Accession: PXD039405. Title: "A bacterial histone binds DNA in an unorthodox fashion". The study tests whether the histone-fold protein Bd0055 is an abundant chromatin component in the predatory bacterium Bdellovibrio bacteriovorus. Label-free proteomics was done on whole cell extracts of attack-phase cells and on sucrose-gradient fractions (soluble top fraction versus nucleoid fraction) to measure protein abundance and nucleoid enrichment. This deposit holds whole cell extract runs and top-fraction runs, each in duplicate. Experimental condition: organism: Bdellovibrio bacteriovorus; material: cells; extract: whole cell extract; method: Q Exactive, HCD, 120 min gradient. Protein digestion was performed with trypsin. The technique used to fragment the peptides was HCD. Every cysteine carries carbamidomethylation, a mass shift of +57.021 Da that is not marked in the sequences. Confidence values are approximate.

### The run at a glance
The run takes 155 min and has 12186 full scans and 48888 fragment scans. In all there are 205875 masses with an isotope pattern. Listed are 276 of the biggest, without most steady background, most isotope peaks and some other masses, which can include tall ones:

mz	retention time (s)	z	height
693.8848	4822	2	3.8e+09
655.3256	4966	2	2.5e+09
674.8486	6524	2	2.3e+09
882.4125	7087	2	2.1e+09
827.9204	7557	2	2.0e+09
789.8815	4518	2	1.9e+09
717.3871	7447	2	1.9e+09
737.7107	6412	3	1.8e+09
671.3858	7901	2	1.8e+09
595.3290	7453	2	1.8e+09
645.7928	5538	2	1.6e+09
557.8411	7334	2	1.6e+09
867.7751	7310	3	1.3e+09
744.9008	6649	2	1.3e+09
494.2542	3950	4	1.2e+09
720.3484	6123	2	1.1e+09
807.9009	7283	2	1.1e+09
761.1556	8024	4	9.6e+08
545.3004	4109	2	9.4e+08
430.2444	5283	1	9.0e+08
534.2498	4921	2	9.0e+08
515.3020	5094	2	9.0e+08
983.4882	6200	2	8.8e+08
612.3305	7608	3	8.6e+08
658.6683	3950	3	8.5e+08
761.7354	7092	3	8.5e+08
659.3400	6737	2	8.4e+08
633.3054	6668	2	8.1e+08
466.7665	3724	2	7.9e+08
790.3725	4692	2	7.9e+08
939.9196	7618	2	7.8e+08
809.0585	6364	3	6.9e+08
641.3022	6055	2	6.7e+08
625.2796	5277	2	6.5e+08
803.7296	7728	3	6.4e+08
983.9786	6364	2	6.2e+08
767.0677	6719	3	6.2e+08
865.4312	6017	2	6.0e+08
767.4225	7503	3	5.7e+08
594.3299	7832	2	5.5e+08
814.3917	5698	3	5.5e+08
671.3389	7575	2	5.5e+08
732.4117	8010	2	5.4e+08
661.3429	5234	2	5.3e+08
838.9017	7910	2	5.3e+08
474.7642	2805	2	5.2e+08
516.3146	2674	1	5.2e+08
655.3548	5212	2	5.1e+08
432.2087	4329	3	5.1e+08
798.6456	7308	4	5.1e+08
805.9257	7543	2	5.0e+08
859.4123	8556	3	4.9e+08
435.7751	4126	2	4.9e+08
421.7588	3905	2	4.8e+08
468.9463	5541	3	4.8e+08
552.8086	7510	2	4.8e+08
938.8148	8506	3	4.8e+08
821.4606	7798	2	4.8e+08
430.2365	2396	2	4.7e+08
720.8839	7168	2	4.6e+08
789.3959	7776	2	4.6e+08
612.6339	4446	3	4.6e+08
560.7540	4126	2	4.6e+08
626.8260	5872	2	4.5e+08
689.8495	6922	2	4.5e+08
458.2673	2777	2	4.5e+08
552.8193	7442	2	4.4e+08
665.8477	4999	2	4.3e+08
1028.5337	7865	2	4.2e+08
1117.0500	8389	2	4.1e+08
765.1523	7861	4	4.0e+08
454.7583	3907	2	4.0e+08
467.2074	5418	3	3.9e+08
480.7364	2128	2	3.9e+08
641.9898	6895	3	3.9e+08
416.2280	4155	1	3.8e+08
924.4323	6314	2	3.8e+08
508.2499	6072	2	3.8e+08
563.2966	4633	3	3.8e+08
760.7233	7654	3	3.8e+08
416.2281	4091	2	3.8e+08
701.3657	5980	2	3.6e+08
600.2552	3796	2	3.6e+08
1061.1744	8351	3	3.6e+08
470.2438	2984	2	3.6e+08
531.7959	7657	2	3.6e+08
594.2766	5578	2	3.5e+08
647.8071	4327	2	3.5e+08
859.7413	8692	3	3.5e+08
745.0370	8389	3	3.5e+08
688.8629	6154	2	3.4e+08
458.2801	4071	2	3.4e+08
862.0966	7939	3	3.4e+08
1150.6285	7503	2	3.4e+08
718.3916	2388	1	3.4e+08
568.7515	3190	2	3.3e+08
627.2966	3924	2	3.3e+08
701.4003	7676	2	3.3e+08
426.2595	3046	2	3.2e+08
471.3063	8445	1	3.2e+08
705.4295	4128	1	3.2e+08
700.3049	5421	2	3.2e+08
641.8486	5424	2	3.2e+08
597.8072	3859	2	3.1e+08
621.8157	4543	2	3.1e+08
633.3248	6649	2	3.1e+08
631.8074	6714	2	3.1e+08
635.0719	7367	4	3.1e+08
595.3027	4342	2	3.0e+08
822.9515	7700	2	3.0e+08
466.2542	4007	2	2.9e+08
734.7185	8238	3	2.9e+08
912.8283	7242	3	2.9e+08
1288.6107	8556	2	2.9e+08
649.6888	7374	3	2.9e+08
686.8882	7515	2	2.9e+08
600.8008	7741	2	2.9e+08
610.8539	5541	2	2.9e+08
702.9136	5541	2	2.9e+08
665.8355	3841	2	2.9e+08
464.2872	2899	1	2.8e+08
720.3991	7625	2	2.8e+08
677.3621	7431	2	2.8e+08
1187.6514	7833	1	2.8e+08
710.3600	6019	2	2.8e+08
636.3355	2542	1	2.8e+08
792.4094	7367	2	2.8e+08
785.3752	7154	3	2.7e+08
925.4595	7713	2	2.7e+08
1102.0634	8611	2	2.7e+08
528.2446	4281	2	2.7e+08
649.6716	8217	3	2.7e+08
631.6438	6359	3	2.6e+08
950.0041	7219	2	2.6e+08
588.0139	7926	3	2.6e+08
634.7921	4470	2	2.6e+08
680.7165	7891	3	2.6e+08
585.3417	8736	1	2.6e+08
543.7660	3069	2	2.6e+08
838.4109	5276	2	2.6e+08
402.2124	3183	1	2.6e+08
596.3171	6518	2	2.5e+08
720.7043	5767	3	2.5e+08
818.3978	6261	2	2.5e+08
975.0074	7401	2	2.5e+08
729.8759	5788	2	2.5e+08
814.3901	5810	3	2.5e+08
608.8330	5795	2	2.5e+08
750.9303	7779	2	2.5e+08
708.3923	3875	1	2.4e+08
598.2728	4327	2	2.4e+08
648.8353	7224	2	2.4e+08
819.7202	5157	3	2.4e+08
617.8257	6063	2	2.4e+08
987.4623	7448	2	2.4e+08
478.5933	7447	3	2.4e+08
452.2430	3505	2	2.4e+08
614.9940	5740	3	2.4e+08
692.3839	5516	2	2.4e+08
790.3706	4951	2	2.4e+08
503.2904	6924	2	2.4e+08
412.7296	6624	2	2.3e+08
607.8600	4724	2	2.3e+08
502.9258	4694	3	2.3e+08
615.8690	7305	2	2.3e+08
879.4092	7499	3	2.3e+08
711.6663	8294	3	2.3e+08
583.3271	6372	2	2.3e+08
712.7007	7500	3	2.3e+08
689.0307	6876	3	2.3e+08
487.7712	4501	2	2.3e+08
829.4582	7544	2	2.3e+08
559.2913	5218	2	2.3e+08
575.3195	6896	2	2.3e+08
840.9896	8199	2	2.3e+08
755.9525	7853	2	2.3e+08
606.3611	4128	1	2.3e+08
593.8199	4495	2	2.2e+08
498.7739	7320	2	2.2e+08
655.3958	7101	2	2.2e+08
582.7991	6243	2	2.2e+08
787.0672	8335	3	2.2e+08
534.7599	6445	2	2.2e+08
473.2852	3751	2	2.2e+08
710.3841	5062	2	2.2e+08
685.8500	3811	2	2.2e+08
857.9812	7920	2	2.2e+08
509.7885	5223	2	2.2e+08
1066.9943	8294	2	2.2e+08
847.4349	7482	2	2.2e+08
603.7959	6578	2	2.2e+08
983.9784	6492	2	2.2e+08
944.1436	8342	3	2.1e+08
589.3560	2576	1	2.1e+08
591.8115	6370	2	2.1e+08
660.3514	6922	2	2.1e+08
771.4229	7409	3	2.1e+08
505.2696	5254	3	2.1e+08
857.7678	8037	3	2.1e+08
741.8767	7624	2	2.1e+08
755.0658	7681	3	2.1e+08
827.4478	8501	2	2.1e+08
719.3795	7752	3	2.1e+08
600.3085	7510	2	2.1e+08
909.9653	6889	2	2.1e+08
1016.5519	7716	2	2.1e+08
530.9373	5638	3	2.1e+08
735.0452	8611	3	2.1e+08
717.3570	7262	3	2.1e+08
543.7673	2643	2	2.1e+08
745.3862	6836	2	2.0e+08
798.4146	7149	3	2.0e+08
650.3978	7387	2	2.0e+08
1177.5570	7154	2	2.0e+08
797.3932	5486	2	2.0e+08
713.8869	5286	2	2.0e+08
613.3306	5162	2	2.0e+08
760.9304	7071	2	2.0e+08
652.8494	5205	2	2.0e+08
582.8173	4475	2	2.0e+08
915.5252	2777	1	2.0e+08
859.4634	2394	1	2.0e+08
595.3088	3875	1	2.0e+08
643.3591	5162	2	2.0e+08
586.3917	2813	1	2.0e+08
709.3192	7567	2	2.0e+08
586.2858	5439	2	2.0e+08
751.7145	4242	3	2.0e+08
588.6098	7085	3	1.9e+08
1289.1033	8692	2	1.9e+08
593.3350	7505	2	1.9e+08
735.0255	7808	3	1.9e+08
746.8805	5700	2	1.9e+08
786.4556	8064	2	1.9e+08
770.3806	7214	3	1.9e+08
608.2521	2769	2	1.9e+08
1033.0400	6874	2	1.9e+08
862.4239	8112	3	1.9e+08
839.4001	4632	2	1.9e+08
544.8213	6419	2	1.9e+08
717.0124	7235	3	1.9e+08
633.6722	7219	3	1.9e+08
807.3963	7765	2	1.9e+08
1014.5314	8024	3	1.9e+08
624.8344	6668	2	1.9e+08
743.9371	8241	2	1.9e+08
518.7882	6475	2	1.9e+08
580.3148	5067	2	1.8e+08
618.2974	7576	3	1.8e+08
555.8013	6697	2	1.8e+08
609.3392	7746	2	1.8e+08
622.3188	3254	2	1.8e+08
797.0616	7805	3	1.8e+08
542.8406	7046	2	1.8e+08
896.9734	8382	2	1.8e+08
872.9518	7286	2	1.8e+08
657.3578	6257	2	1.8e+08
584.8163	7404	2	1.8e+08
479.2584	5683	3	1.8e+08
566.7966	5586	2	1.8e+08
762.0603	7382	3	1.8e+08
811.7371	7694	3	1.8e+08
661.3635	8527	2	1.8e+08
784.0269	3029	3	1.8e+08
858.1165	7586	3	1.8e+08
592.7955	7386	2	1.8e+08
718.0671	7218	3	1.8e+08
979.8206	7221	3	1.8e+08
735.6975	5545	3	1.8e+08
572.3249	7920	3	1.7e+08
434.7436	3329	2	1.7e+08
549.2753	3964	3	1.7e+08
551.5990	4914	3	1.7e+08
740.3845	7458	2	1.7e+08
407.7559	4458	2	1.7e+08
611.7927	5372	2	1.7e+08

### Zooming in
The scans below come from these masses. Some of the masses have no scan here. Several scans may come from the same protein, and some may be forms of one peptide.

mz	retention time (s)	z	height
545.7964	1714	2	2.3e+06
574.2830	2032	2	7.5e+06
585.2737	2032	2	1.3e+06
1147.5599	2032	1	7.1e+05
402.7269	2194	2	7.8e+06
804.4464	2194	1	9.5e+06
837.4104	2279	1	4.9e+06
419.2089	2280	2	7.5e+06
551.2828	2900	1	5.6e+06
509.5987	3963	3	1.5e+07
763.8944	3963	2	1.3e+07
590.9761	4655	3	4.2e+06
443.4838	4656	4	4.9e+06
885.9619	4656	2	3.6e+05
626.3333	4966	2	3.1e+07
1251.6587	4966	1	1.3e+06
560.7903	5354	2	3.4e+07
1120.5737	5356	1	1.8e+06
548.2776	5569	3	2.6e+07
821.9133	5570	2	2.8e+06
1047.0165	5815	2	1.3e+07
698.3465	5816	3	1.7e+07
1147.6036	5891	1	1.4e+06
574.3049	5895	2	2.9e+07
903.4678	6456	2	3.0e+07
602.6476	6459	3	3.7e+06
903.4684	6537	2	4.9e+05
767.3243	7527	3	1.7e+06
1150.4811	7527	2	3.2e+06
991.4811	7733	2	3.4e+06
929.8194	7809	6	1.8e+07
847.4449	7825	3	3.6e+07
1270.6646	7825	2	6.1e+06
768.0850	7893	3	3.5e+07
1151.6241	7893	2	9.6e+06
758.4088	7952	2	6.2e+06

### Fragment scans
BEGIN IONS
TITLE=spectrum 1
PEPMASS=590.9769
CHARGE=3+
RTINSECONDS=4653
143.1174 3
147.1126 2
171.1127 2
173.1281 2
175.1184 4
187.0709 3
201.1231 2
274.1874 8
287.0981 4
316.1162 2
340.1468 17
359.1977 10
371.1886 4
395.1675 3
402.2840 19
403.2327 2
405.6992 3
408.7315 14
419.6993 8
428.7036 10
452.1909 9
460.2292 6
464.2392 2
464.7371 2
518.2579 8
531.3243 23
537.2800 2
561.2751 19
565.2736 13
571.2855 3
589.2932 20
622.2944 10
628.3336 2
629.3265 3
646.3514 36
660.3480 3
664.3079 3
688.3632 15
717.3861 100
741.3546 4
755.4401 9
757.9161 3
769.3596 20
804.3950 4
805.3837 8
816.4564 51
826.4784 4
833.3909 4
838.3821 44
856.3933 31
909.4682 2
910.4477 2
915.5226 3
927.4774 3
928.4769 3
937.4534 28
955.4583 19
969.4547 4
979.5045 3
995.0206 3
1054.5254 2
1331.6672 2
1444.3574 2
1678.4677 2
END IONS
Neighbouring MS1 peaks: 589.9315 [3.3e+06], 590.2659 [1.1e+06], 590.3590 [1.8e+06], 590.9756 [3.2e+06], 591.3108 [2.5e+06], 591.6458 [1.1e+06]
Peak labels: y1 (147.1126), y3 (402.2840), y4 (531.3243), y5 (646.3514), y6 (717.3861), y6^2 (359.1977), y7 (816.4564), y7^2 (408.7315), y8 (915.5226), b4 (395.1675), b5 (452.1909), b6 (565.2736), b7 (622.2944), b8 (769.3596), b9 (856.3933), b9^2 (428.7036), b10 (955.4583), b11 (1054.5254), y5-H2O (628.3336), y5-NH3 (629.3265), b9-H2O (838.3821), b9-H2O^2 (419.6993), b10-H2O (937.4534), b16-NH3^2 (804.3950), a6 (537.2800), int(GL-CO) (143.1174), int(GL) (171.1127), int(GE) (187.0709), int(ADE) (316.1162)
Top candidate: AGEHGLGFSVVADEVRK
P(correct): 99%
Protein: Methyl-accepting chemotaxis protein (mcpA, Q6MJE7)

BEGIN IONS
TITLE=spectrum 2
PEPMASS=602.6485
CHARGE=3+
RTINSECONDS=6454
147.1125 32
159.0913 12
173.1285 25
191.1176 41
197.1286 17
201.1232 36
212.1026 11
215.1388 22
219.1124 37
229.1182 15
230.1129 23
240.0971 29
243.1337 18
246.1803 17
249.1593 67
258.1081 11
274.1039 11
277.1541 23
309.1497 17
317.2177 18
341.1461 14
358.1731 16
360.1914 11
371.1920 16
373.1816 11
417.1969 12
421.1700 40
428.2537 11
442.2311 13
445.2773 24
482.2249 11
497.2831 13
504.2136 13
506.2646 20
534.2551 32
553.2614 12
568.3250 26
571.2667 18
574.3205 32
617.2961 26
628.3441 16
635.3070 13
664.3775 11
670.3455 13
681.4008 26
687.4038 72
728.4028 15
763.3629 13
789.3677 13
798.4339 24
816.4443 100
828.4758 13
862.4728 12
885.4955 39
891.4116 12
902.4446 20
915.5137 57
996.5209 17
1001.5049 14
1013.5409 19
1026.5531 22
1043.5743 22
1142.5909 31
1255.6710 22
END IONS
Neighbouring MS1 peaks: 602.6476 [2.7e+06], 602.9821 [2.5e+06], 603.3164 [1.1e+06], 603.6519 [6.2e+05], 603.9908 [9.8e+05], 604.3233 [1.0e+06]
Peak labels: y1 (147.1125), y2 (246.1803), y3 (317.2177), y4 (445.2773), y5 (574.3205), y6 (687.4038), y7 (816.4443), y8 (915.5137), y9 (1043.5743), b2 (219.1124), b4 (421.1700), b5 (534.2551), b6 (635.3070), b7 (763.3629), b8 (891.4116), y4-NH3 (428.2537), y7-H2O (798.4339), y9-NH3 (1026.5531), b6-H2O (617.2961), a2 (191.1176), int(IT-H2O) (197.1286), int(DI-CO) (201.1232), int(TQ-H2O) (212.1026), int(IT) (215.1388), int(DI) (229.1182), int(TQ) (230.1129), int(EQ-H2O) (240.0971), int(EL) (243.1337), int(EQ) (258.1081), int(ASD) (274.1039), int(TQQ) (358.1731), int(LEQ) (371.1920), int(SDIT) (417.1969), int(LEQA) (442.2311)
Top candidate: FASDITQQVELEQAVK
P(correct): 99%
Protein: Methyl-accepting chemotaxis protein (mcpA, Q6MJE7)

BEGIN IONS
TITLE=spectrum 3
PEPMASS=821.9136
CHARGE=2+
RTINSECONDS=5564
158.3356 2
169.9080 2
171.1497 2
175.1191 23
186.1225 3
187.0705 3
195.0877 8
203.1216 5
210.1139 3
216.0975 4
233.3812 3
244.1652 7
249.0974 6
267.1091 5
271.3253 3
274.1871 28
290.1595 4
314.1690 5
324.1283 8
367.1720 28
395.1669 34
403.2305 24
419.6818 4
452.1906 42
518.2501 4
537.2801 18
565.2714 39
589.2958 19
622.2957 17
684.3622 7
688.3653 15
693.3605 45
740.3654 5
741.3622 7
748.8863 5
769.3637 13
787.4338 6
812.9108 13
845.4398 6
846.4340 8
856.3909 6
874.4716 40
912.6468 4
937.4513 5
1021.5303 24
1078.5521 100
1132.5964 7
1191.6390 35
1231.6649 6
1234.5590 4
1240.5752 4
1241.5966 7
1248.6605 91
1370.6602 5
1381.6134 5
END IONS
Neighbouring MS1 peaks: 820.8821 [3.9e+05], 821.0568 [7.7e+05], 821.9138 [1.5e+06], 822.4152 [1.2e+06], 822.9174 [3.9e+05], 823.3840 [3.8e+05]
Against scan 1, the neutral mass is about 128.10 Da lighter. Recurring here: that scan's b4, b5, b6, b7, b8 and b9. Shifted by that mass: scan 1's y3 to 274.1871 (y2 here), y4 to 403.2305 (y3 here), y5 to 518.2501 (y4 here), y6 to 589.2958 (y5 here), y7 to 688.3653 (y6 here).
Peak labels: y1 (175.1191), y2 (274.1871), y3 (403.2305), y4 (518.2501), y5 (589.2958), y6 (688.3653), y7 (787.4338), y8 (874.4716), y9 (1021.5303), y10 (1078.5521), y11 (1191.6390), y12 (1248.6605), y13^2 (693.3605), b4 (395.1669), b5 (452.1906), b6 (565.2714), b7 (622.2957), b8 (769.3637), b9 (856.3909), y13-H2O^2 (684.3622), y14-H2O^2 (748.8863), b10-H2O (937.4513), a4 (367.1720), a6 (537.2801), p-H2O^2 (812.9108), int(GE) (187.0705), int(HG) (195.0877), int(EH-H2O) (249.0974), int(EH) (267.1091), int(GEH) (324.1283)
Top candidate: AGEHGLGFSVVADEVR
P(correct): 99%
Protein: Methyl-accepting chemotaxis protein (mcpA, Q6MJE7)

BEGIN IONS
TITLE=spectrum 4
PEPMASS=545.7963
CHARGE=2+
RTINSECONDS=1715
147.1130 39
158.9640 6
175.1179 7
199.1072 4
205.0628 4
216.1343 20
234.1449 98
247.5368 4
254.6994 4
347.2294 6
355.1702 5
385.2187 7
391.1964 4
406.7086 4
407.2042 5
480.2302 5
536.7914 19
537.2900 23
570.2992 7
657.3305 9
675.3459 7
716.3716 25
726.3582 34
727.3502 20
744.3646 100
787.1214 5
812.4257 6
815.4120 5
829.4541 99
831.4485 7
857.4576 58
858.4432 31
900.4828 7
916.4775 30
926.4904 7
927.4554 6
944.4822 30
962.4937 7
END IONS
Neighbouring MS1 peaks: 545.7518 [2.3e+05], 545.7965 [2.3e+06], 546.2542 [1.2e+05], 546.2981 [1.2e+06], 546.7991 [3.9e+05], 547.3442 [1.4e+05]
Peak labels: y1 (147.1130), y2 (234.1449), y3 (347.2294), b3 (385.2187), b5 (570.2992), b6 (657.3305), b7 (744.3646), b8 (857.4576), b9 (944.4822), y2-H2O (216.1343), y9-H2O (916.4775), b7-H2O (726.3582), b9-NH3 (927.4554), a7 (716.3716), a8 (829.4541), p-H2O^2 (536.7914), p-NH3^2 (537.2900)
Top candidate: RVEQGSSISK
P(correct): 99%
Protein: Methyl-accepting chemotaxis protein (mcpA, Q6MJE7)

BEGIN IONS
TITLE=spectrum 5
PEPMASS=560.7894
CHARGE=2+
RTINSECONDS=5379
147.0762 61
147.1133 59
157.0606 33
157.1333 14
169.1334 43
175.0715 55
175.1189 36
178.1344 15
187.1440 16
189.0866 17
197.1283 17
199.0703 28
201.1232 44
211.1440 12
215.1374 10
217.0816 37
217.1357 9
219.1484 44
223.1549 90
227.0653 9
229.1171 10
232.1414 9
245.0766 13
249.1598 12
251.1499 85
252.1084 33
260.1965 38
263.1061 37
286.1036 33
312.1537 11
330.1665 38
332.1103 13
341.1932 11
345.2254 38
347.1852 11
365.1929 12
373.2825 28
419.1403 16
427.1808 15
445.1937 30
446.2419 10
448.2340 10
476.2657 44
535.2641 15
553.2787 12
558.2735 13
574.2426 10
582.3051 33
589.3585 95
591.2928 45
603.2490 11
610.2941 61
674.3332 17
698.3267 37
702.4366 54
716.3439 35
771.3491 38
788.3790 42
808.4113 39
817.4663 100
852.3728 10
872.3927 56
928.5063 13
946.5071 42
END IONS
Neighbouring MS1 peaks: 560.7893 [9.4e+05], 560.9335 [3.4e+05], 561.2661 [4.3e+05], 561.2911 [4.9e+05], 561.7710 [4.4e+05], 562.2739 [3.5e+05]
Peak labels: y1 (147.1133), y2 (260.1965), y3 (373.2825), y5 (589.3585), y6 (702.4366), y7 (817.4663), y8 (946.5071), b2 (175.0715), b4 (419.1403), y8-H2O (928.5063), b2-H2O (157.0606), b3-H2O (286.1036), a2 (147.0762), int(ISE-H2O) (312.1537), int(ISE) (330.1665), int(SED) (332.1103), int(SEDI) (445.1937)
Top candidate: SSEDISEIIK
P(correct): 99%
Protein: Methyl-accepting chemotaxis protein (mcpA, Q6MJE7)

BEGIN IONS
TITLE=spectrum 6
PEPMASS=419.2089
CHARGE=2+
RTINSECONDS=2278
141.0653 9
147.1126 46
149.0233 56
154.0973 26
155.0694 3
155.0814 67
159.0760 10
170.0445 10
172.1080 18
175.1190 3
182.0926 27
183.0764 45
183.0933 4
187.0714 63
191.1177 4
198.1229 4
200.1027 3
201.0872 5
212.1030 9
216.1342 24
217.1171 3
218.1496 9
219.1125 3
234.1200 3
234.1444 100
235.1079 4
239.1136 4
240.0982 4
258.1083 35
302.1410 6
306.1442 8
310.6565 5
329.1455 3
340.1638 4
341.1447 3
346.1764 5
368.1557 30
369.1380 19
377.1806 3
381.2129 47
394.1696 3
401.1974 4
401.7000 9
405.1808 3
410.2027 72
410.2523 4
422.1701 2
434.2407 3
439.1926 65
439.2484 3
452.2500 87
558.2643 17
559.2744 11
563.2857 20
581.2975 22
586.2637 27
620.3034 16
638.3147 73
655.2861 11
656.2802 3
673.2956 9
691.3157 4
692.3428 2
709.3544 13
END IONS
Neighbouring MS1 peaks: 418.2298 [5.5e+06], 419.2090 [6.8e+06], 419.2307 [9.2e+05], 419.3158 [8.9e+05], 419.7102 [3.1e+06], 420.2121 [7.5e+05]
Peak labels: y1 (147.1126), y2 (234.1444), y3 (381.2129), y4 (452.2500), y5 (581.2975), y6 (638.3147), y7 (709.3544), b2 (200.1027), y2-H2O (216.1342), y2-NH3 (217.1171), y4-H2O (434.2407), y5-H2O (563.2857), y6-H2O (620.3034), y6-H2O^2 (310.6565), y7-H2O^2 (346.1764), b2-H2O (182.0926), b2-NH3 (183.0764), b3-H2O (239.1136), b3-NH3 (240.0982), b4-H2O (368.1557), b4-NH3 (369.1380), b5-H2O (439.1926), b6-H2O (586.2637), b7-H2O (673.2956), a2 (172.1080), p-H2O^2 (410.2027), int(GE-CO) (159.0760), int(GE) (187.0714), int(AF-CO) (191.1177), int(EA) (201.0872), int(AF) (219.1125), int(FS) (235.1079), int(AGE) (258.1083), int(AFS) (306.1442), int(AGEA) (329.1455)
Top candidate: QAGEAFSK
P(correct): 99%
Protein: Methyl-accepting chemotaxis protein (mcpA, Q6MJE7)

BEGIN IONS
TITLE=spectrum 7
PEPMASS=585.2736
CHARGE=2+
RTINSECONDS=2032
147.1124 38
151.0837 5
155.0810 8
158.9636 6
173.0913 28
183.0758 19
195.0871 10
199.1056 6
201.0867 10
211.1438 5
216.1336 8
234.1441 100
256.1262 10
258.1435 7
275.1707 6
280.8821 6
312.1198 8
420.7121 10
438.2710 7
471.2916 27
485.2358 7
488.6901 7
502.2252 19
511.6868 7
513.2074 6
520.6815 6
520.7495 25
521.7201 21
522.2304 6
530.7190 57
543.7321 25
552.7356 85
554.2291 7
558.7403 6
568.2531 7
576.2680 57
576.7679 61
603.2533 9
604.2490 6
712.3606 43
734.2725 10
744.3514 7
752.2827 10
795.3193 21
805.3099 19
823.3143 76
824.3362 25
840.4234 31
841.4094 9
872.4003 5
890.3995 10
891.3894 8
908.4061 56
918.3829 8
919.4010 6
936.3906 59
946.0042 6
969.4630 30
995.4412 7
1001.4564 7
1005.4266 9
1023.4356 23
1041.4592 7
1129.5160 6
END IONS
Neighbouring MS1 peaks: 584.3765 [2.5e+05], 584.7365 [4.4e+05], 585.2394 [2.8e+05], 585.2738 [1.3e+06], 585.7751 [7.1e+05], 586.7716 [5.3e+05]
Peak labels: no ion series assigned
Top candidate: none found

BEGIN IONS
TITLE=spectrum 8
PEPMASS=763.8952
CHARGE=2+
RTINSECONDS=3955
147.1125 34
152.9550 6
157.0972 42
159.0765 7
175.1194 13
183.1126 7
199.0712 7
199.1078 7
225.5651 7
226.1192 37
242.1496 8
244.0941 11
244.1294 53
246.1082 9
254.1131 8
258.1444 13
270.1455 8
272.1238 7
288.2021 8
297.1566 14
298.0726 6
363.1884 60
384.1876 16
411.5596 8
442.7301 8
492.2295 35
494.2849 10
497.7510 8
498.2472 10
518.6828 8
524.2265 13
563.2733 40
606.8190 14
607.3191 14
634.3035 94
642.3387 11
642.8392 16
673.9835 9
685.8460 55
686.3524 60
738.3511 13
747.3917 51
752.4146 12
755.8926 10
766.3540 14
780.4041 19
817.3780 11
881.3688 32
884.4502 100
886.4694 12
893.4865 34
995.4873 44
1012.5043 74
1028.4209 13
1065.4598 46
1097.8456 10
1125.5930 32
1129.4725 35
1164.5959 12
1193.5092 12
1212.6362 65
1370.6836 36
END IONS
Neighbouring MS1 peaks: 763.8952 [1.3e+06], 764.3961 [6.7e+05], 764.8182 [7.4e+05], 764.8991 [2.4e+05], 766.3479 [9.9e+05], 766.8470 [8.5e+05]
Peak labels: y1 (147.1125), y3 (363.1884), y4 (492.2295), y5 (563.2733), y6 (634.3035), y7 (747.3917), y8 (884.4502), y8^2 (442.7301), y9 (1012.5043), y10 (1125.5930), y11 (1212.6362), y11^2 (606.8190), y12^2 (642.3387), y13 (1370.6836), y13^2 (685.8460), b2 (157.0972), b3 (244.1294), b8 (780.4041), b9 (893.4865), b12 (1164.5959), y2-H2O (258.1444), y9-NH3 (995.4873), y9-H2O^2 (497.7510), y9-NH3^2 (498.2472), b3-H2O (226.1192), b4-H2O (297.1566), b5-H2O (384.1876), int(SA) (159.0765), int(IQ) (242.1496), int(SAS) (246.1082), int(AAE-H2O) (254.1131), int(AAE) (272.1238), y11^2 13C (607.3191), y12^2 13C (642.8392), y13^2 13C (686.3524)
Top candidate: GVSASIQHIAAESEK
P(correct): 99%
Protein: Methyl-accepting chemotaxis protein (mcpA, Q6MJE7)

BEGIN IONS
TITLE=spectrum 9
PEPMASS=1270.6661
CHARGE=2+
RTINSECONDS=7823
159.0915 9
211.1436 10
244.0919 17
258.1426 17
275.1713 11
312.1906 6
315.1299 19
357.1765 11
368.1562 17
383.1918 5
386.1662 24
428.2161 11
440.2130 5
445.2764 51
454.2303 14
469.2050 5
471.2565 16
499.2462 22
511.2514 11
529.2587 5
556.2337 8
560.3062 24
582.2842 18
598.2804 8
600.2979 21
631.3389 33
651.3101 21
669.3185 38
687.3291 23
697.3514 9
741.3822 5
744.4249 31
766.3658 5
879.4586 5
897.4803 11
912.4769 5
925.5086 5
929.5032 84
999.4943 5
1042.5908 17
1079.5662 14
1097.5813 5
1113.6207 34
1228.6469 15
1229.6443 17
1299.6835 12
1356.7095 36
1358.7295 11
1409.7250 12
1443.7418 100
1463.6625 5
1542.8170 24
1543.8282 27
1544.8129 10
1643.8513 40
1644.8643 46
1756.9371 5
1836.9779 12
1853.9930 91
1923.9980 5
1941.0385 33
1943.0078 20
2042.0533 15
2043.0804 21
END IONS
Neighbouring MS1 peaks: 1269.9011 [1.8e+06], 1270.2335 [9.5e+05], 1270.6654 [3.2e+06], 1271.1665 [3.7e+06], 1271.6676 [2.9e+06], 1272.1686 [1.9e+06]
Peak labels: y2 (275.1713), y4 (445.2764), y5 (560.3062), y6 (631.3389), y7 (744.4249), y9 (929.5032), y10 (1042.5908), y11 (1113.6207), y12 (1228.6469), y13 (1299.6835), y14 (1356.7095), y15 (1443.7418), y16 (1542.8170), y17 (1643.8513), y18 (1756.9371), y19 (1853.9930), y20 (1941.0385), y21 (2042.0533), b5 (386.1662), b6 (499.2462), b7 (600.2979), b8 (687.3291), b12 (1097.5813), y2-NH3 (258.1426), y9-NH3 (912.4769), y19-NH3 (1836.9779), y20-NH3 (1923.9980), b5-H2O (368.1562), b7-H2O (582.2842), b8-H2O (669.3185), b9-H2O (766.3658), b10-H2O (879.4586), b12-H2O (1079.5662), a6 (471.2565), int(PI) (211.1436), int(AGD) (244.0919), int(PIT) (312.1906), int(AAGD) (315.1299), int(AGDL) (357.1765), int(QLAD) (428.2161), y12 13C (1229.6443), y16 13C (1543.8282), y17 13C (1644.8643)
Top candidate: AAAGDLTSPITVSGADAIGQLADGIQK
P(correct): 99%
Protein: Methyl-accepting chemotaxis protein (mcpA, Q6MJE7)

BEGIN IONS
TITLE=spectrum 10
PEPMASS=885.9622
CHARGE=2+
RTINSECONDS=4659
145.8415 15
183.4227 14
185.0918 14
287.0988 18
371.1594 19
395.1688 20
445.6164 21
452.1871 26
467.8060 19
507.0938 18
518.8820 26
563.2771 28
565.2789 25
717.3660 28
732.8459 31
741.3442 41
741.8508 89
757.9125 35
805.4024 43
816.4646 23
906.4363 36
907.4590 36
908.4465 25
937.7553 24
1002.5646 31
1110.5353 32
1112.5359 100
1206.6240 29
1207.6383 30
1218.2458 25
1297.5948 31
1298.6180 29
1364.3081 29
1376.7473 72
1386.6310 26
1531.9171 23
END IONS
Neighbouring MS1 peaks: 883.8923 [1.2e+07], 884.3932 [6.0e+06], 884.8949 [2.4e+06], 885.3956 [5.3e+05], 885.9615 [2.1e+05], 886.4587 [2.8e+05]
Same neutral mass as scan 1, at another charge and at about the same time. The peaks in common include that scan's b4, b5, b6 and y7.
Peak labels: y7 (816.4646), y9 (1002.5646), y11 (1206.6240), y13 (1376.7473), b4 (395.1688), b5 (452.1871), b6 (565.2789), b12^2 (563.2771)
Top candidate: AGEHGLGFSVVADEVRK
P(correct): 90%
Protein: Methyl-accepting chemotaxis protein (mcpA, Q6MJE7)

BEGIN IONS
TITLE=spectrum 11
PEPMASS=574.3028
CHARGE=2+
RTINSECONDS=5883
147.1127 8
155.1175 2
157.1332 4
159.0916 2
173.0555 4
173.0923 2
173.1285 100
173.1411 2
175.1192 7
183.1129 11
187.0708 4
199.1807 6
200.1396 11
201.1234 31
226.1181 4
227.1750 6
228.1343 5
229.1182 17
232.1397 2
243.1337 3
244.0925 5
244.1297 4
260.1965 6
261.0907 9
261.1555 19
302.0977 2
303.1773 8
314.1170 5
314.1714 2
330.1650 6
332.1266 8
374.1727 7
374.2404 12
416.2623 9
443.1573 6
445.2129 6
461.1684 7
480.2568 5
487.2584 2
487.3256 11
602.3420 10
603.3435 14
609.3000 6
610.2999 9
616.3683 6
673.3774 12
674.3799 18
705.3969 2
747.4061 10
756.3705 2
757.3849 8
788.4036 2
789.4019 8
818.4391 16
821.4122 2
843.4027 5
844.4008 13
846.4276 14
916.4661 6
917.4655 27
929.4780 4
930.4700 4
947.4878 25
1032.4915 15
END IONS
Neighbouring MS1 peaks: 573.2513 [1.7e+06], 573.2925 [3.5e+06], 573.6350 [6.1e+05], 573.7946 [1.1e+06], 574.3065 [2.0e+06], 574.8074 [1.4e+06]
Peak labels: y1 (147.1127), y2 (261.1555), y3 (374.2404), y4 (487.3256), y5 (616.3683), y6 (747.4061), y7 (818.4391), y8 (947.4878), b2 (201.1234), b3 (330.1650), y2-NH3 (244.1297), y8-H2O (929.4780), y8-NH3 (930.4700), b2-H2O (183.1129), a2 (173.1285), int(LI-CO) (199.1807), int(IN-CO) (200.1396), int(LI) (227.1750), int(IN) (228.1343), int(IE) (243.1337), int(ME) (261.0907), int(EAM-H2O) (314.1170), int(IEA) (314.1714), int(EAM) (332.1266), int(MEL) (374.1727), int(IEAM) (445.2129), int(EAME) (461.1684), int(MELI) (487.2584)
Top candidate: SIEAMELINK
P(correct): 99%
Protein: Methyl-accepting chemotaxis protein (mcpA, Q6MJE7)
Probable second peptide in the scan: LDAGDAWIAGR, charge 2, m/z 572.79; its peaks: y1 (175.1192), b2 (229.1182), y2 (232.1397), y3 (303.1773), y4 (416.2623), y5 (602.3420), y6 (673.3774), y7 (788.4036), y9 (916.4661)

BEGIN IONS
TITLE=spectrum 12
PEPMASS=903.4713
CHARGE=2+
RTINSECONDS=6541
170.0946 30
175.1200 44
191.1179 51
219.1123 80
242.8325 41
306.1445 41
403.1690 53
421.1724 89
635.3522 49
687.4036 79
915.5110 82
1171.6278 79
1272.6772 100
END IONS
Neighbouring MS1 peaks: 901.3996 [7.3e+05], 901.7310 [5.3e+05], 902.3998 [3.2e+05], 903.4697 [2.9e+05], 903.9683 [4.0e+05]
Same neutral mass as scan 2, at another charge. The peaks in common include that scan's b2, b4, y6 and y8.
Peak labels: y6 (687.4036), y8 (915.5110), y10 (1171.6278), y11 (1272.6772), b2 (219.1123), b3 (306.1445), b4 (421.1724), a2 (191.1179)
Top candidate: FASDITQQVELEQAVK
P(correct): 90%
Protein: Methyl-accepting chemotaxis protein (mcpA, Q6MJE7)

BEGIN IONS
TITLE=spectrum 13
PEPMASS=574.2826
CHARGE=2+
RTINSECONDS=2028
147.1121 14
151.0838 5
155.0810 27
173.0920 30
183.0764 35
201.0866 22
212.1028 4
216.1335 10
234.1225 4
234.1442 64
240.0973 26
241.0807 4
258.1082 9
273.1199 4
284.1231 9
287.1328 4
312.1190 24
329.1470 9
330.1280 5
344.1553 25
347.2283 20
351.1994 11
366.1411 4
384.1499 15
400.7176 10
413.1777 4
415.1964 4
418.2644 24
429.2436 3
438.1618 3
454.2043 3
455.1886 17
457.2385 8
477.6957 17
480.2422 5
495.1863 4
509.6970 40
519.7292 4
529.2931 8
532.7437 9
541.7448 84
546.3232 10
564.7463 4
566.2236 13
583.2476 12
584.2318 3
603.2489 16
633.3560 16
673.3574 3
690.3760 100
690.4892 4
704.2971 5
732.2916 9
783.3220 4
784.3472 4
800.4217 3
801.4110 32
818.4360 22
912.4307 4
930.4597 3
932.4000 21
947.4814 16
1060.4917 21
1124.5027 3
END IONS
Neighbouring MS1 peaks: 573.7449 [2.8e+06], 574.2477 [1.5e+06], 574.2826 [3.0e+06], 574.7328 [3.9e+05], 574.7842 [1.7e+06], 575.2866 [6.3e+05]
Peak labels: y1 (147.1121), y2 (234.1442), y3 (347.2283), y4 (418.2644), y5 (546.3232), y6 (633.3560), y7 (690.3760), y8 (818.4360), y9 (947.4814), b2 (201.0866), b3 (330.1280), y2-H2O (216.1335), y5-NH3 (529.2931), y8-H2O (800.4217), y8-NH3 (801.4110), y8-H2O^2 (400.7176), b2-H2O (183.0764), b3-H2O (312.1190), b6-H2O (584.2318), b8-H2O (783.3220), a2 (173.0920), int(EQ-H2O) (240.0973), int(EQ) (258.1082), int(QGS) (273.1199), int(SQA) (287.1328), int(AEQ) (329.1470), int(GSQA) (344.1553)
Top candidate: EAEQGSQAISK
P(correct): 99%
Protein: Methyl-accepting chemotaxis protein (mcpA, Q6MJE7)

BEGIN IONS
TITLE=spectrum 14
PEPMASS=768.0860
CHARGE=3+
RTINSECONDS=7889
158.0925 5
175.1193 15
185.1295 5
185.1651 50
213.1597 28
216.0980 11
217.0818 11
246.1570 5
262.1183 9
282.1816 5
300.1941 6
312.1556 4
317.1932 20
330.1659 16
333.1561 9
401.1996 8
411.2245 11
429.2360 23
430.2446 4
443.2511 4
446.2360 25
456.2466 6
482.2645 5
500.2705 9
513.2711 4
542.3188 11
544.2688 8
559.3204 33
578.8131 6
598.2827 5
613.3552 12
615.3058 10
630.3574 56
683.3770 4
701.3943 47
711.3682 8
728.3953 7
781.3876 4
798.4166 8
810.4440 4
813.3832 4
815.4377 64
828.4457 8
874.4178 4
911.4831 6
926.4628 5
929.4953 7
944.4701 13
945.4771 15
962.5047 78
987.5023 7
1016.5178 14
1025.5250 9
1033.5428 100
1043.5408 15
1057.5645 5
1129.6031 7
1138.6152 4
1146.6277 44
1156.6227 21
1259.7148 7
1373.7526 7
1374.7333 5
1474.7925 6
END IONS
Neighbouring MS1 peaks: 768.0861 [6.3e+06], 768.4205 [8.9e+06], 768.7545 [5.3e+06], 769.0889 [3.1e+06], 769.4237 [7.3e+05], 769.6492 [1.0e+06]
Peak labels: y1 (175.1193), y2 (246.1570), y3 (317.1932), y4 (446.2360), y5 (559.3204), y6 (630.3574), y7 (701.3943), y8 (815.4377), y9 (962.5047), y10 (1033.5428), y11 (1146.6277), y12 (1259.7148), y13 (1373.7526), y14 (1474.7925), b2 (213.1597), b3 (300.1941), b4 (429.2360), b5 (542.3188), b6 (613.3552), b8 (828.4457), b9 (929.4953), b10 (1043.5408), b11 (1156.6227), y1-NH3 (158.0925), y8-NH3 (798.4166), y9-NH3 (945.4771), y10-NH3 (1016.5178), y11-NH3 (1129.6031), b3-H2O (282.1816), b4-H2O (411.2245), b8-H2O (810.4440), b9-H2O (911.4831), b10-H2O (1025.5250), b11-H2O (1138.6152), a2 (185.1651), int(IA) (185.1295), int(SQ) (216.0980), int(SE) (217.0818), int(FN) (262.1183), int(ISE-H2O) (312.1556), int(ISE) (330.1659), int(AFN) (333.1561), int(ISEI) (443.2511)
Top candidate: VISEIASQTNLLAFNAAIEAAR
P(correct): 99%
Protein: Methyl-accepting chemotaxis protein (mcpA, Q6MJE7)

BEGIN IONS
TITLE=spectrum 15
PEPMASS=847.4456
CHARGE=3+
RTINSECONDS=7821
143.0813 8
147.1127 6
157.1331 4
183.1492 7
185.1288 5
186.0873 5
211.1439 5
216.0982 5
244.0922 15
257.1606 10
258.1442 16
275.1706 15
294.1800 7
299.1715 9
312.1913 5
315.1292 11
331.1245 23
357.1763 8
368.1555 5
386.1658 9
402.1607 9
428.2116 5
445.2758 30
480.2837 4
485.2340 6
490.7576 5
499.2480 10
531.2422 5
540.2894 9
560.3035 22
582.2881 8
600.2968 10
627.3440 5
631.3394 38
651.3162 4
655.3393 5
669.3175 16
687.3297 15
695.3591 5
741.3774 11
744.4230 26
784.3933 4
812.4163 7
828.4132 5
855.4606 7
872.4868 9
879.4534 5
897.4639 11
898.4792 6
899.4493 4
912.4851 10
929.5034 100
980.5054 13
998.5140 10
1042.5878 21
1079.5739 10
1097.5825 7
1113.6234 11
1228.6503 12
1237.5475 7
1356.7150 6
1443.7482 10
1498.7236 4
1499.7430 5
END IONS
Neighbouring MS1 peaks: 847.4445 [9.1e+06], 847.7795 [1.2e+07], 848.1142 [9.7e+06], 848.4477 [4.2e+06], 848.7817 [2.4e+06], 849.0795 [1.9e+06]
Same neutral mass as scan 9, in a different charge state and at about the same time. Recurring here: scan 9's y6, y7, y9, y10, y11, y12, y14 and y15.
Peak labels: y1 (147.1127), y2 (275.1706), y4 (445.2758), y5 (560.3035), y6 (631.3394), y7 (744.4230), y8 (872.4868), y9 (929.5034), y10 (1042.5878), y11 (1113.6234), y12 (1228.6503), y14 (1356.7150), y15 (1443.7482), b2 (143.0813), b5 (386.1658), b6 (499.2480), b7 (600.2968), b8 (687.3297), b10 (897.4639), b11 (998.5140), b12 (1097.5825), b17 (1498.7236), y2-H2O (257.1606), y2-NH3 (258.1442), y8-NH3 (855.4606), y9-NH3 (912.4851), b5-H2O (368.1555), b7-H2O (582.2881), b8-H2O (669.3175), b10-H2O (879.4534), b11-H2O (980.5054), b12-H2O (1079.5739), int(AI-CO) (157.1331), int(PI-CO) (183.1492), int(AI) (185.1288), int(GQ) (186.0873), int(PI) (211.1439), int(SGA) (216.0982), int(AGD) (244.0922), int(PIT-H2O) (294.1800), int(IGQ) (299.1715), int(PIT) (312.1913), int(AAGD) (315.1292), int(SGAD) (331.1245), int(AGDL) (357.1763), int(QLAD) (428.2116)
Top candidate: AAAGDLTSPITVSGADAIGQLADGIQK
P(correct): 99%
Protein: Methyl-accepting chemotaxis protein (mcpA, Q6MJE7)

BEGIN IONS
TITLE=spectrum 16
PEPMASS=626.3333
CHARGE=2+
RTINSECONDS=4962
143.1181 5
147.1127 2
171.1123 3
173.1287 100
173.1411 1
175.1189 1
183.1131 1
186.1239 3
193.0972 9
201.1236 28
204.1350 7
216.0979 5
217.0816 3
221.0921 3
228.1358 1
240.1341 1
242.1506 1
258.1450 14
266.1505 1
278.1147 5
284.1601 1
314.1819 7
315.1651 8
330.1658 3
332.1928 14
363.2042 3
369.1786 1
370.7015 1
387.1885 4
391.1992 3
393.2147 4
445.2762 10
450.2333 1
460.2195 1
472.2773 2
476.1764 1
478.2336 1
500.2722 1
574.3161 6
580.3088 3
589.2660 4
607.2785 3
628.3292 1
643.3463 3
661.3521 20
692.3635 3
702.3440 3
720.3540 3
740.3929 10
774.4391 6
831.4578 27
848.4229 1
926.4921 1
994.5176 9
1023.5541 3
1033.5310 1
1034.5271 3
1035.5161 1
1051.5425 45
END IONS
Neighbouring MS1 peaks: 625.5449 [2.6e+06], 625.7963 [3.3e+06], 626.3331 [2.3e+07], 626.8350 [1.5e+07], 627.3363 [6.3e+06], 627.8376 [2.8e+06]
Peak labels: y1 (147.1127), y2 (204.1350), y3 (332.1928), y4 (445.2762), y5 (574.3161), y6 (661.3521), y7 (774.4391), y8 (831.4578), y9 (994.5176), y10 (1051.5425), b2 (201.1236), b3 (258.1450), b5 (478.2336), y2-H2O (186.1239), y3-H2O (314.1819), y3-NH3 (315.1651), y6-H2O (643.3463), y10-H2O (1033.5310), b2-H2O (183.1131), b3-H2O (240.1341), b5-H2O (460.2195), a2 (173.1287), a5 (450.2333), int(GL-CO) (143.1181), int(GL) (171.1123), int(GY-CO) (193.0972), int(SE) (217.0816), int(GY) (221.0921), int(IQ) (242.1506), int(GYG) (278.1147), int(LSE) (330.1658), int(GLSE) (387.1885), int(GYGL) (391.1992)
Top candidate: TVGYGLSEIQGK
P(correct): 99%
Protein: Methyl-accepting chemotaxis protein (mcpA, Q6MJE7)

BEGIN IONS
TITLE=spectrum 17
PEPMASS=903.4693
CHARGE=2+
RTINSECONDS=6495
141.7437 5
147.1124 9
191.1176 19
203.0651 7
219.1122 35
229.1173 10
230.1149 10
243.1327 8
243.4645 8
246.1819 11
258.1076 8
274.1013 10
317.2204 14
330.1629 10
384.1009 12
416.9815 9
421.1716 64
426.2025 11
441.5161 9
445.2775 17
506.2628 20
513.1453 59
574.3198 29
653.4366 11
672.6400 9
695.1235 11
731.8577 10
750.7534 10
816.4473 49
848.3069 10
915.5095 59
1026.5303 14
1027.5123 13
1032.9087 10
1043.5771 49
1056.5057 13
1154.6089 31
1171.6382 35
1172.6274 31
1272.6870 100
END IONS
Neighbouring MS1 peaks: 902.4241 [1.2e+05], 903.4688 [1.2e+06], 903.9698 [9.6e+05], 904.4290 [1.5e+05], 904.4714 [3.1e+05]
Same neutral mass as scan 2, in a different charge state. Recurring here: that scan's y1, y2, y3, y4, y5, y7, y8 and y9.
Peak labels: y1 (147.1124), y2 (246.1819), y3 (317.2204), y4 (445.2775), y5 (574.3198), y7 (816.4473), y8 (915.5095), y9 (1043.5771), y10 (1171.6382), y11 (1272.6870), b2 (219.1122), b4 (421.1716), y9-NH3 (1026.5303), y10-NH3 (1154.6089), a2 (191.1176), int(SD) (203.0651), int(DI) (229.1173), int(TQ) (230.1149), int(EL) (243.1327), int(EQ) (258.1076), int(ASD) (274.1013)
Top candidate: FASDITQQVELEQAVK
P(correct): 99%
Protein: Methyl-accepting chemotaxis protein (mcpA, Q6MJE7)

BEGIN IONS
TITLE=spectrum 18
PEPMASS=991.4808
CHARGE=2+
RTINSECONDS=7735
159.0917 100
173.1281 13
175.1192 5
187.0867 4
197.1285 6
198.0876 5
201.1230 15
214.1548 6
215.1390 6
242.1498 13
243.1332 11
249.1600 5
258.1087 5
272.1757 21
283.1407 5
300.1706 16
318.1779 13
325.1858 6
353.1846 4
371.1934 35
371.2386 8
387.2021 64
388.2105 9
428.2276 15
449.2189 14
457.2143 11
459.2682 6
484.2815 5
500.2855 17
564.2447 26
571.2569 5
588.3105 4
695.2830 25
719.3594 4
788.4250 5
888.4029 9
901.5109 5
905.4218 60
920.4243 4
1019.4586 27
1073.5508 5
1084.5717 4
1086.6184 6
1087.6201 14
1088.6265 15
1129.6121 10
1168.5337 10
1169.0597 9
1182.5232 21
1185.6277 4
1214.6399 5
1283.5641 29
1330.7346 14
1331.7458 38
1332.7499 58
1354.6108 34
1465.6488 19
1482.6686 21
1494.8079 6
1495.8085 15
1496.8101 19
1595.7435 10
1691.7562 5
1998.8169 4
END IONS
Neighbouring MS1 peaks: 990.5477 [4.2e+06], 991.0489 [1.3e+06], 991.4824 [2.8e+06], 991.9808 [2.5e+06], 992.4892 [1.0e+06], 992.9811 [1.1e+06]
Peak labels: y3 (318.1779), y4 (449.2189), y5 (564.2447), y6 (695.2830), y8 (905.4218), y9 (1019.4586), y10 (1182.5232), y11 (1283.5641), y12 (1354.6108), y13 (1482.6686), y14 (1595.7435), b2 (201.1230), b3 (387.2021), b4 (500.2855), y8-NH3 (888.4029), y13-NH3 (1465.6488), a2 (173.1281), int(IQ-CO) (214.1548), int(IQ) (242.1498), int(IW-CO) (272.1757), int(IW) (300.1706), int(NPI) (325.1858), int(WIQ) (428.2276), int(PIMD) (457.2143), immonium W (159.0917)
Top candidate: SIWIQATYNPIMDMNGK
P(correct): 99%
Protein: Methyl-accepting chemotaxis protein (mcpA, Q6MJE7)

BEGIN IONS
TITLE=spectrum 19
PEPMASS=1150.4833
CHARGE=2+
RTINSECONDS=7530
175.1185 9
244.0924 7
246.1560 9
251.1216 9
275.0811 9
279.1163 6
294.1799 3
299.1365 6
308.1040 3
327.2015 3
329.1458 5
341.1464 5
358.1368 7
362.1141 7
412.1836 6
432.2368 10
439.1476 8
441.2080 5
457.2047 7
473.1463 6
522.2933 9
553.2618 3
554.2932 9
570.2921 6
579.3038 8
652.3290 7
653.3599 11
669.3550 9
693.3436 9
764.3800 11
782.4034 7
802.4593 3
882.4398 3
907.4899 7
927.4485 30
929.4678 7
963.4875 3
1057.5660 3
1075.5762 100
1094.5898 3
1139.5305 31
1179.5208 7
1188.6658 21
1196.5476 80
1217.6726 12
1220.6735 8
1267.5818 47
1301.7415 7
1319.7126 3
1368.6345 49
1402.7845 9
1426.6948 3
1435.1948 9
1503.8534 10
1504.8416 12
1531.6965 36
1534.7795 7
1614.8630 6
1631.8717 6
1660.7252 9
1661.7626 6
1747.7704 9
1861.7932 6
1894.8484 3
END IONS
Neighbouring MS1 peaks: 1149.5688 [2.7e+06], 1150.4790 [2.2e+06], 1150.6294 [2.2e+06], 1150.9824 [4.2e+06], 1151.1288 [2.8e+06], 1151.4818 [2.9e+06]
Peak labels: y1 (175.1185), y2 (246.1560), y3 (432.2368), y4 (579.3038), y5 (693.3436), y6 (764.3800), y7 (927.4485), y9 (1139.5305), y10 (1196.5476), y11 (1267.5818), y12 (1368.6345), y13 (1531.6965), y14 (1660.7252), y15 (1747.7704), y16 (1861.7932), b2 (279.1163), b3 (439.1476), y10-NH3 (1179.5208), a2 (251.1216), int(CN) (275.0811), int(FC) (308.1040), int(AGPD) (341.1464), int(CNS) (362.1141)
Top candidate: MFCNSEYTAGPDYANFWAR
P(correct): 99%
Protein: Methyl-accepting chemotaxis protein (mcpA, Q6MJE7)
Probable second peptide in the scan: LVNENVQTTLIPAGGSAIVEFK, charge 2, m/z 1150.63; its peaks: y2 (294.1799), b3 (327.2015), y4 (522.2933), b5 (570.2921), b6 (669.3550), y9 (907.4899), y11 (1075.5762), y12 (1188.6658), y13 (1301.7415), y14 (1402.7845)

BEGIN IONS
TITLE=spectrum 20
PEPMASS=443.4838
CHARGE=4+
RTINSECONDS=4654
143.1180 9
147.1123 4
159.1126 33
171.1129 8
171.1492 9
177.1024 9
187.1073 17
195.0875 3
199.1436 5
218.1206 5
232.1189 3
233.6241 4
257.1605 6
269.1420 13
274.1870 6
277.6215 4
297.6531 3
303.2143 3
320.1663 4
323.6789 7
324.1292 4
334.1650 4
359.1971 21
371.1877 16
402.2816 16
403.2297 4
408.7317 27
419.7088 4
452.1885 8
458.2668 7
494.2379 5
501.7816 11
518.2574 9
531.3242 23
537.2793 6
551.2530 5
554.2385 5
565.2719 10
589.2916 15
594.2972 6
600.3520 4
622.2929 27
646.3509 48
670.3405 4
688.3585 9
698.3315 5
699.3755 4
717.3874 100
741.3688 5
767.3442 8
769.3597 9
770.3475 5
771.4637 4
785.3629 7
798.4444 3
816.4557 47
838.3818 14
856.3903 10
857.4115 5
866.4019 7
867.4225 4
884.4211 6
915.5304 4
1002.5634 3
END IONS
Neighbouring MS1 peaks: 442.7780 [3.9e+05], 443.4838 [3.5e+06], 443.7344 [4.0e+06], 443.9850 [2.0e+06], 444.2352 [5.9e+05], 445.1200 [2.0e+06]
The same neutral mass as scan 1, in a different charge state and at about the same time. Recurring here: scan 1's y3, y4, y5, y6, y6^2, y7, y7^2 and y8.
Peak labels: y1 (147.1123), y2 (303.2143), y3 (402.2816), y4 (531.3242), y5 (646.3509), y5^2 (323.6789), y6 (717.3874), y6^2 (359.1971), y7 (816.4557), y7^2 (408.7317), y8 (915.5304), y8^2 (458.2668), y9 (1002.5634), y9^2 (501.7816), b5 (452.1885), b6 (565.2719), b7 (622.2929), b8 (769.3597), b9 (856.3903), y4-H2O^2 (257.1605), y6-H2O (699.3755), y7-H2O (798.4444), b9-H2O (838.3818), a6 (537.2793), a7 (594.2972), a8 (741.3688), int(GL-CO) (143.1180), int(SV-CO) (159.1126), int(GL) (171.1129), int(VV-CO) (171.1492), int(SV) (187.1073), int(HG) (195.0875), int(VV) (199.1436), int(GEH) (324.1292)
Top candidate: AGEHGLGFSVVADEVRK
P(correct): 99%
Protein: Methyl-accepting chemotaxis protein (mcpA, Q6MJE7)

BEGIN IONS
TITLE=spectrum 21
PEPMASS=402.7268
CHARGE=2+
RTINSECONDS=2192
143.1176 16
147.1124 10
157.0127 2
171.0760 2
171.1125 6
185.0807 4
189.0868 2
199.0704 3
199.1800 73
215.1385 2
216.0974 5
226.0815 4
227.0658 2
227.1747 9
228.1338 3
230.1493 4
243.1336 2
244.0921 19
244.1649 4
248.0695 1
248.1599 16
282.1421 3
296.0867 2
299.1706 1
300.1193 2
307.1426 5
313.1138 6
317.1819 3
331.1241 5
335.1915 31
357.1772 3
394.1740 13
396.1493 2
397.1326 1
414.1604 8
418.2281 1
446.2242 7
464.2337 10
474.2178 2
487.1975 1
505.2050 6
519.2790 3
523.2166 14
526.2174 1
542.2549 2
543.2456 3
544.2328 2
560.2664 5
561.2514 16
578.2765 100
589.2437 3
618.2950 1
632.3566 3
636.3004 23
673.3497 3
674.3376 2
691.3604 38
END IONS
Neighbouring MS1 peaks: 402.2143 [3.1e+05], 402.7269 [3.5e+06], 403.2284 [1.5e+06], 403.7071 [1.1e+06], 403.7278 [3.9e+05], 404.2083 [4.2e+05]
Peak labels: y1 (147.1124), y2 (248.1599), y3 (335.1915), y4 (464.2337), y5 (578.2765), y6 (691.3604), b2 (227.1747), y2-H2O (230.1493), y3-H2O (317.1819), y4-H2O (446.2242), y5-H2O (560.2664), y5-NH3 (561.2514), y6-H2O (673.3497), y6-NH3 (674.3376), a2 (199.1800), int(ST-H2O) (171.0760), int(ST) (189.0868), int(NE-CO) (216.0974), int(NE-H2O) (226.0815), int(IN) (228.1338), int(NE) (244.0921), int(NES-H2O) (313.1138), int(NES) (331.1241), int(INE) (357.1772)
Top candidate: LINESTK
P(correct): 99%
Protein: Methyl-accepting chemotaxis protein (mcpA, Q6MJE7)

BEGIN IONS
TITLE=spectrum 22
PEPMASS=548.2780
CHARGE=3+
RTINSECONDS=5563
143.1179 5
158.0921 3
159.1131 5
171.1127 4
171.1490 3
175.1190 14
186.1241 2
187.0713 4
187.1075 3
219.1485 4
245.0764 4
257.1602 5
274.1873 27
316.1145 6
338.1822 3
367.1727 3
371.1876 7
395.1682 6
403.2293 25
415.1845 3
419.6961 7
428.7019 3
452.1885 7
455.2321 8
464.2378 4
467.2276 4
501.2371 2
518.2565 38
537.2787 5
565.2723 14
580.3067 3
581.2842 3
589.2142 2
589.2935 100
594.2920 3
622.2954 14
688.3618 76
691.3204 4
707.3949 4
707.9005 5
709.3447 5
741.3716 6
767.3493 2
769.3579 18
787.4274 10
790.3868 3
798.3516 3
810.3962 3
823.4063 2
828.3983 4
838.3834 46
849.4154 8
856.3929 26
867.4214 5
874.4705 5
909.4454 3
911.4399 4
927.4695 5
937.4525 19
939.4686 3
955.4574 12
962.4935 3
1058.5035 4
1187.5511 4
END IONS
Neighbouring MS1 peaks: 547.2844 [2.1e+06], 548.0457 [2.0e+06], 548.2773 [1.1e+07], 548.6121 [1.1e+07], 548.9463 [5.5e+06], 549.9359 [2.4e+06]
The same neutral mass as scan 3, at another charge and at about the same time. The peaks in common include scan 3's y1, y2, y3, y4, y5, y6, y7 and y8.
Peak labels: y1 (175.1190), y2 (274.1873), y3 (403.2293), y4 (518.2565), y5 (589.2935), y6 (688.3618), y7 (787.4274), y8 (874.4705), b4 (395.1682), b5 (452.1885), b6 (565.2723), b7 (622.2954), b8 (769.3579), b9 (856.3929), b9^2 (428.7019), b10 (955.4574), y1-NH3 (158.0921), y2-NH3 (257.1602), b9-H2O (838.3834), b9-H2O^2 (419.6961), b10-H2O (937.4525), a4 (367.1727), a6 (537.2787), a8 (741.3716), a9 (828.3983), a10 (927.4695), int(GL-CO) (143.1179), int(SV-CO) (159.1131), int(GL) (171.1127), int(GE) (187.0713), int(SV) (187.1075), int(DE) (245.0764), int(ADE) (316.1145), int(VADE) (415.1845)
Top candidate: AGEHGLGFSVVADEVR
P(correct): 99%
Protein: Methyl-accepting chemotaxis protein (mcpA, Q6MJE7)

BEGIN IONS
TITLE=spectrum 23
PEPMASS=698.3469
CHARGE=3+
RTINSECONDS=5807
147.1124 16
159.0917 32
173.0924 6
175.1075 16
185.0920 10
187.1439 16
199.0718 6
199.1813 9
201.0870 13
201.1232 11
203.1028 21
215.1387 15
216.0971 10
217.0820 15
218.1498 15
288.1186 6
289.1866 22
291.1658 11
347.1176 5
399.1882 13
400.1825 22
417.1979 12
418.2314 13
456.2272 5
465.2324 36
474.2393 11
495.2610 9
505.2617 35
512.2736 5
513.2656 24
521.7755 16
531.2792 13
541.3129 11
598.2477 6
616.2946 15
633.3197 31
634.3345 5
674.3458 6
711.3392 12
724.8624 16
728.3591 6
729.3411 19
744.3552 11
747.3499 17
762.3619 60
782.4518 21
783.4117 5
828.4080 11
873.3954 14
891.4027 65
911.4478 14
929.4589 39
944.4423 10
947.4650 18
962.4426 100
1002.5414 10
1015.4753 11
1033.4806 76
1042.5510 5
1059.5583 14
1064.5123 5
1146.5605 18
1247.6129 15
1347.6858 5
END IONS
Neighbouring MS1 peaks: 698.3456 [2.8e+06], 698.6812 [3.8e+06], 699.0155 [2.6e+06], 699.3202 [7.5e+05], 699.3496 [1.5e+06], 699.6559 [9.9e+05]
Peak labels: y1 (147.1124), y2 (218.1498), y3 (289.1866), y4 (418.2314), y5 (505.2617), y6 (633.3197), y7 (762.3619), y8 (891.4027), y9 (962.4426), y10 (1033.4806), y11 (1146.5605), y12 (1247.6129), b2 (203.1028), b5 (531.2792), b7 (747.3499), b9 (947.4650), y2-NH3 (201.1232), y6-NH3 (616.2946), y7-H2O (744.3552), y8-H2O (873.3954), y9-H2O (944.4423), y10-H2O (1015.4753), b2-H2O (185.0920), b4-H2O (400.1825), b5-H2O (513.2656), b7-H2O (729.3411), b8-H2O (828.4080), b9-H2O (929.4589), b10-H2O (1042.5510), a2 (175.1075), int(AE-CO) (173.0924), int(TL-CO) (187.1439), int(SE-H2O) (199.0718), int(AE) (201.0870), int(TL) (215.1387), int(QS) (216.0971), int(SE) (217.0820), int(SEA) (288.1186), int(SISE) (417.1979)
Top candidate: TTQSISEVTLAAEEQSEAAK
P(correct): 99%
Protein: Methyl-accepting chemotaxis protein (mcpA, Q6MJE7)

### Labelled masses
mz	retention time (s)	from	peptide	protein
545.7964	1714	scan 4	RVEQGSSISK	mcpA
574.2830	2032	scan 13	EAEQGSQAISK	mcpA
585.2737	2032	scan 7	unknown	-
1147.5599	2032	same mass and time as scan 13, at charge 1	EAEQGSQAISK	mcpA
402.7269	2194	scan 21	LINESTK	mcpA
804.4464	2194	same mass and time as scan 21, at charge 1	LINESTK	mcpA
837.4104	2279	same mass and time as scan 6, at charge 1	QAGEAFSK	mcpA
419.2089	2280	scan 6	QAGEAFSK	mcpA
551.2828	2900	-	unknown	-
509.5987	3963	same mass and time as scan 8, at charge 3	GVSASIQHIAAESEK	mcpA
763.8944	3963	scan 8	GVSASIQHIAAESEK	mcpA
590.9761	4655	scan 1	AGEHGLGFSVVADEVRK	mcpA
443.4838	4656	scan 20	AGEHGLGFSVVADEVRK	mcpA
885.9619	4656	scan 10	AGEHGLGFSVVADEVRK	mcpA
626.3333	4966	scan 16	TVGYGLSEIQGK	mcpA
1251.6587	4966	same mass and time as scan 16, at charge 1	TVGYGLSEIQGK	mcpA
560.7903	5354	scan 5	SSEDISEIIK	mcpA
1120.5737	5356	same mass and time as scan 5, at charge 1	SSEDISEIIK	mcpA
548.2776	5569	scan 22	AGEHGLGFSVVADEVR	mcpA
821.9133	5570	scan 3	AGEHGLGFSVVADEVR	mcpA
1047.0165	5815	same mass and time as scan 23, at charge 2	TTQSISEVTLAAEEQSEAAK	mcpA
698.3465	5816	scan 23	TTQSISEVTLAAEEQSEAAK	mcpA
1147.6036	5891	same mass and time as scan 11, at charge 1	SIEAMELINK	mcpA
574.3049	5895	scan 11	SIEAMELINK	mcpA
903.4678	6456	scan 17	FASDITQQVELEQAVK	mcpA
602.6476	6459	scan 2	FASDITQQVELEQAVK	mcpA
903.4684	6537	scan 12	FASDITQQVELEQAVK	mcpA
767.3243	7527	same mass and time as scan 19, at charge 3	MFCNSEYTAGPDYANFWAR	mcpA
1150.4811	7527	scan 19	MFCNSEYTAGPDYANFWAR	mcpA
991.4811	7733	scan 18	SIWIQATYNPIMDMNGK	mcpA
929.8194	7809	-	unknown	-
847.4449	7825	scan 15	AAAGDLTSPITVSGADAIGQLADGIQK	mcpA
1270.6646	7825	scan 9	AAAGDLTSPITVSGADAIGQLADGIQK	mcpA
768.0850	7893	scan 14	VISEIASQTNLLAFNAAIEAAR	mcpA
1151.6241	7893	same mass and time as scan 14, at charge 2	VISEIASQTNLLAFNAAIEAAR	mcpA
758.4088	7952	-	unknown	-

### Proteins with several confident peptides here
- Scans 1, 2, 3, 4, 5, 6, 8, 9, 10, 11, 12, 13, 14, 15, 16, 17, 18, 19, 20, 21, 22 and 23: 16 peptides of Methyl-accepting chemotaxis protein (mcpA, Q6MJE7). These scans cover residues 320-331, 335-353, 373-389, 396-411, 431-457, 535-604, 619-643 and 651-685 of its 716 residues.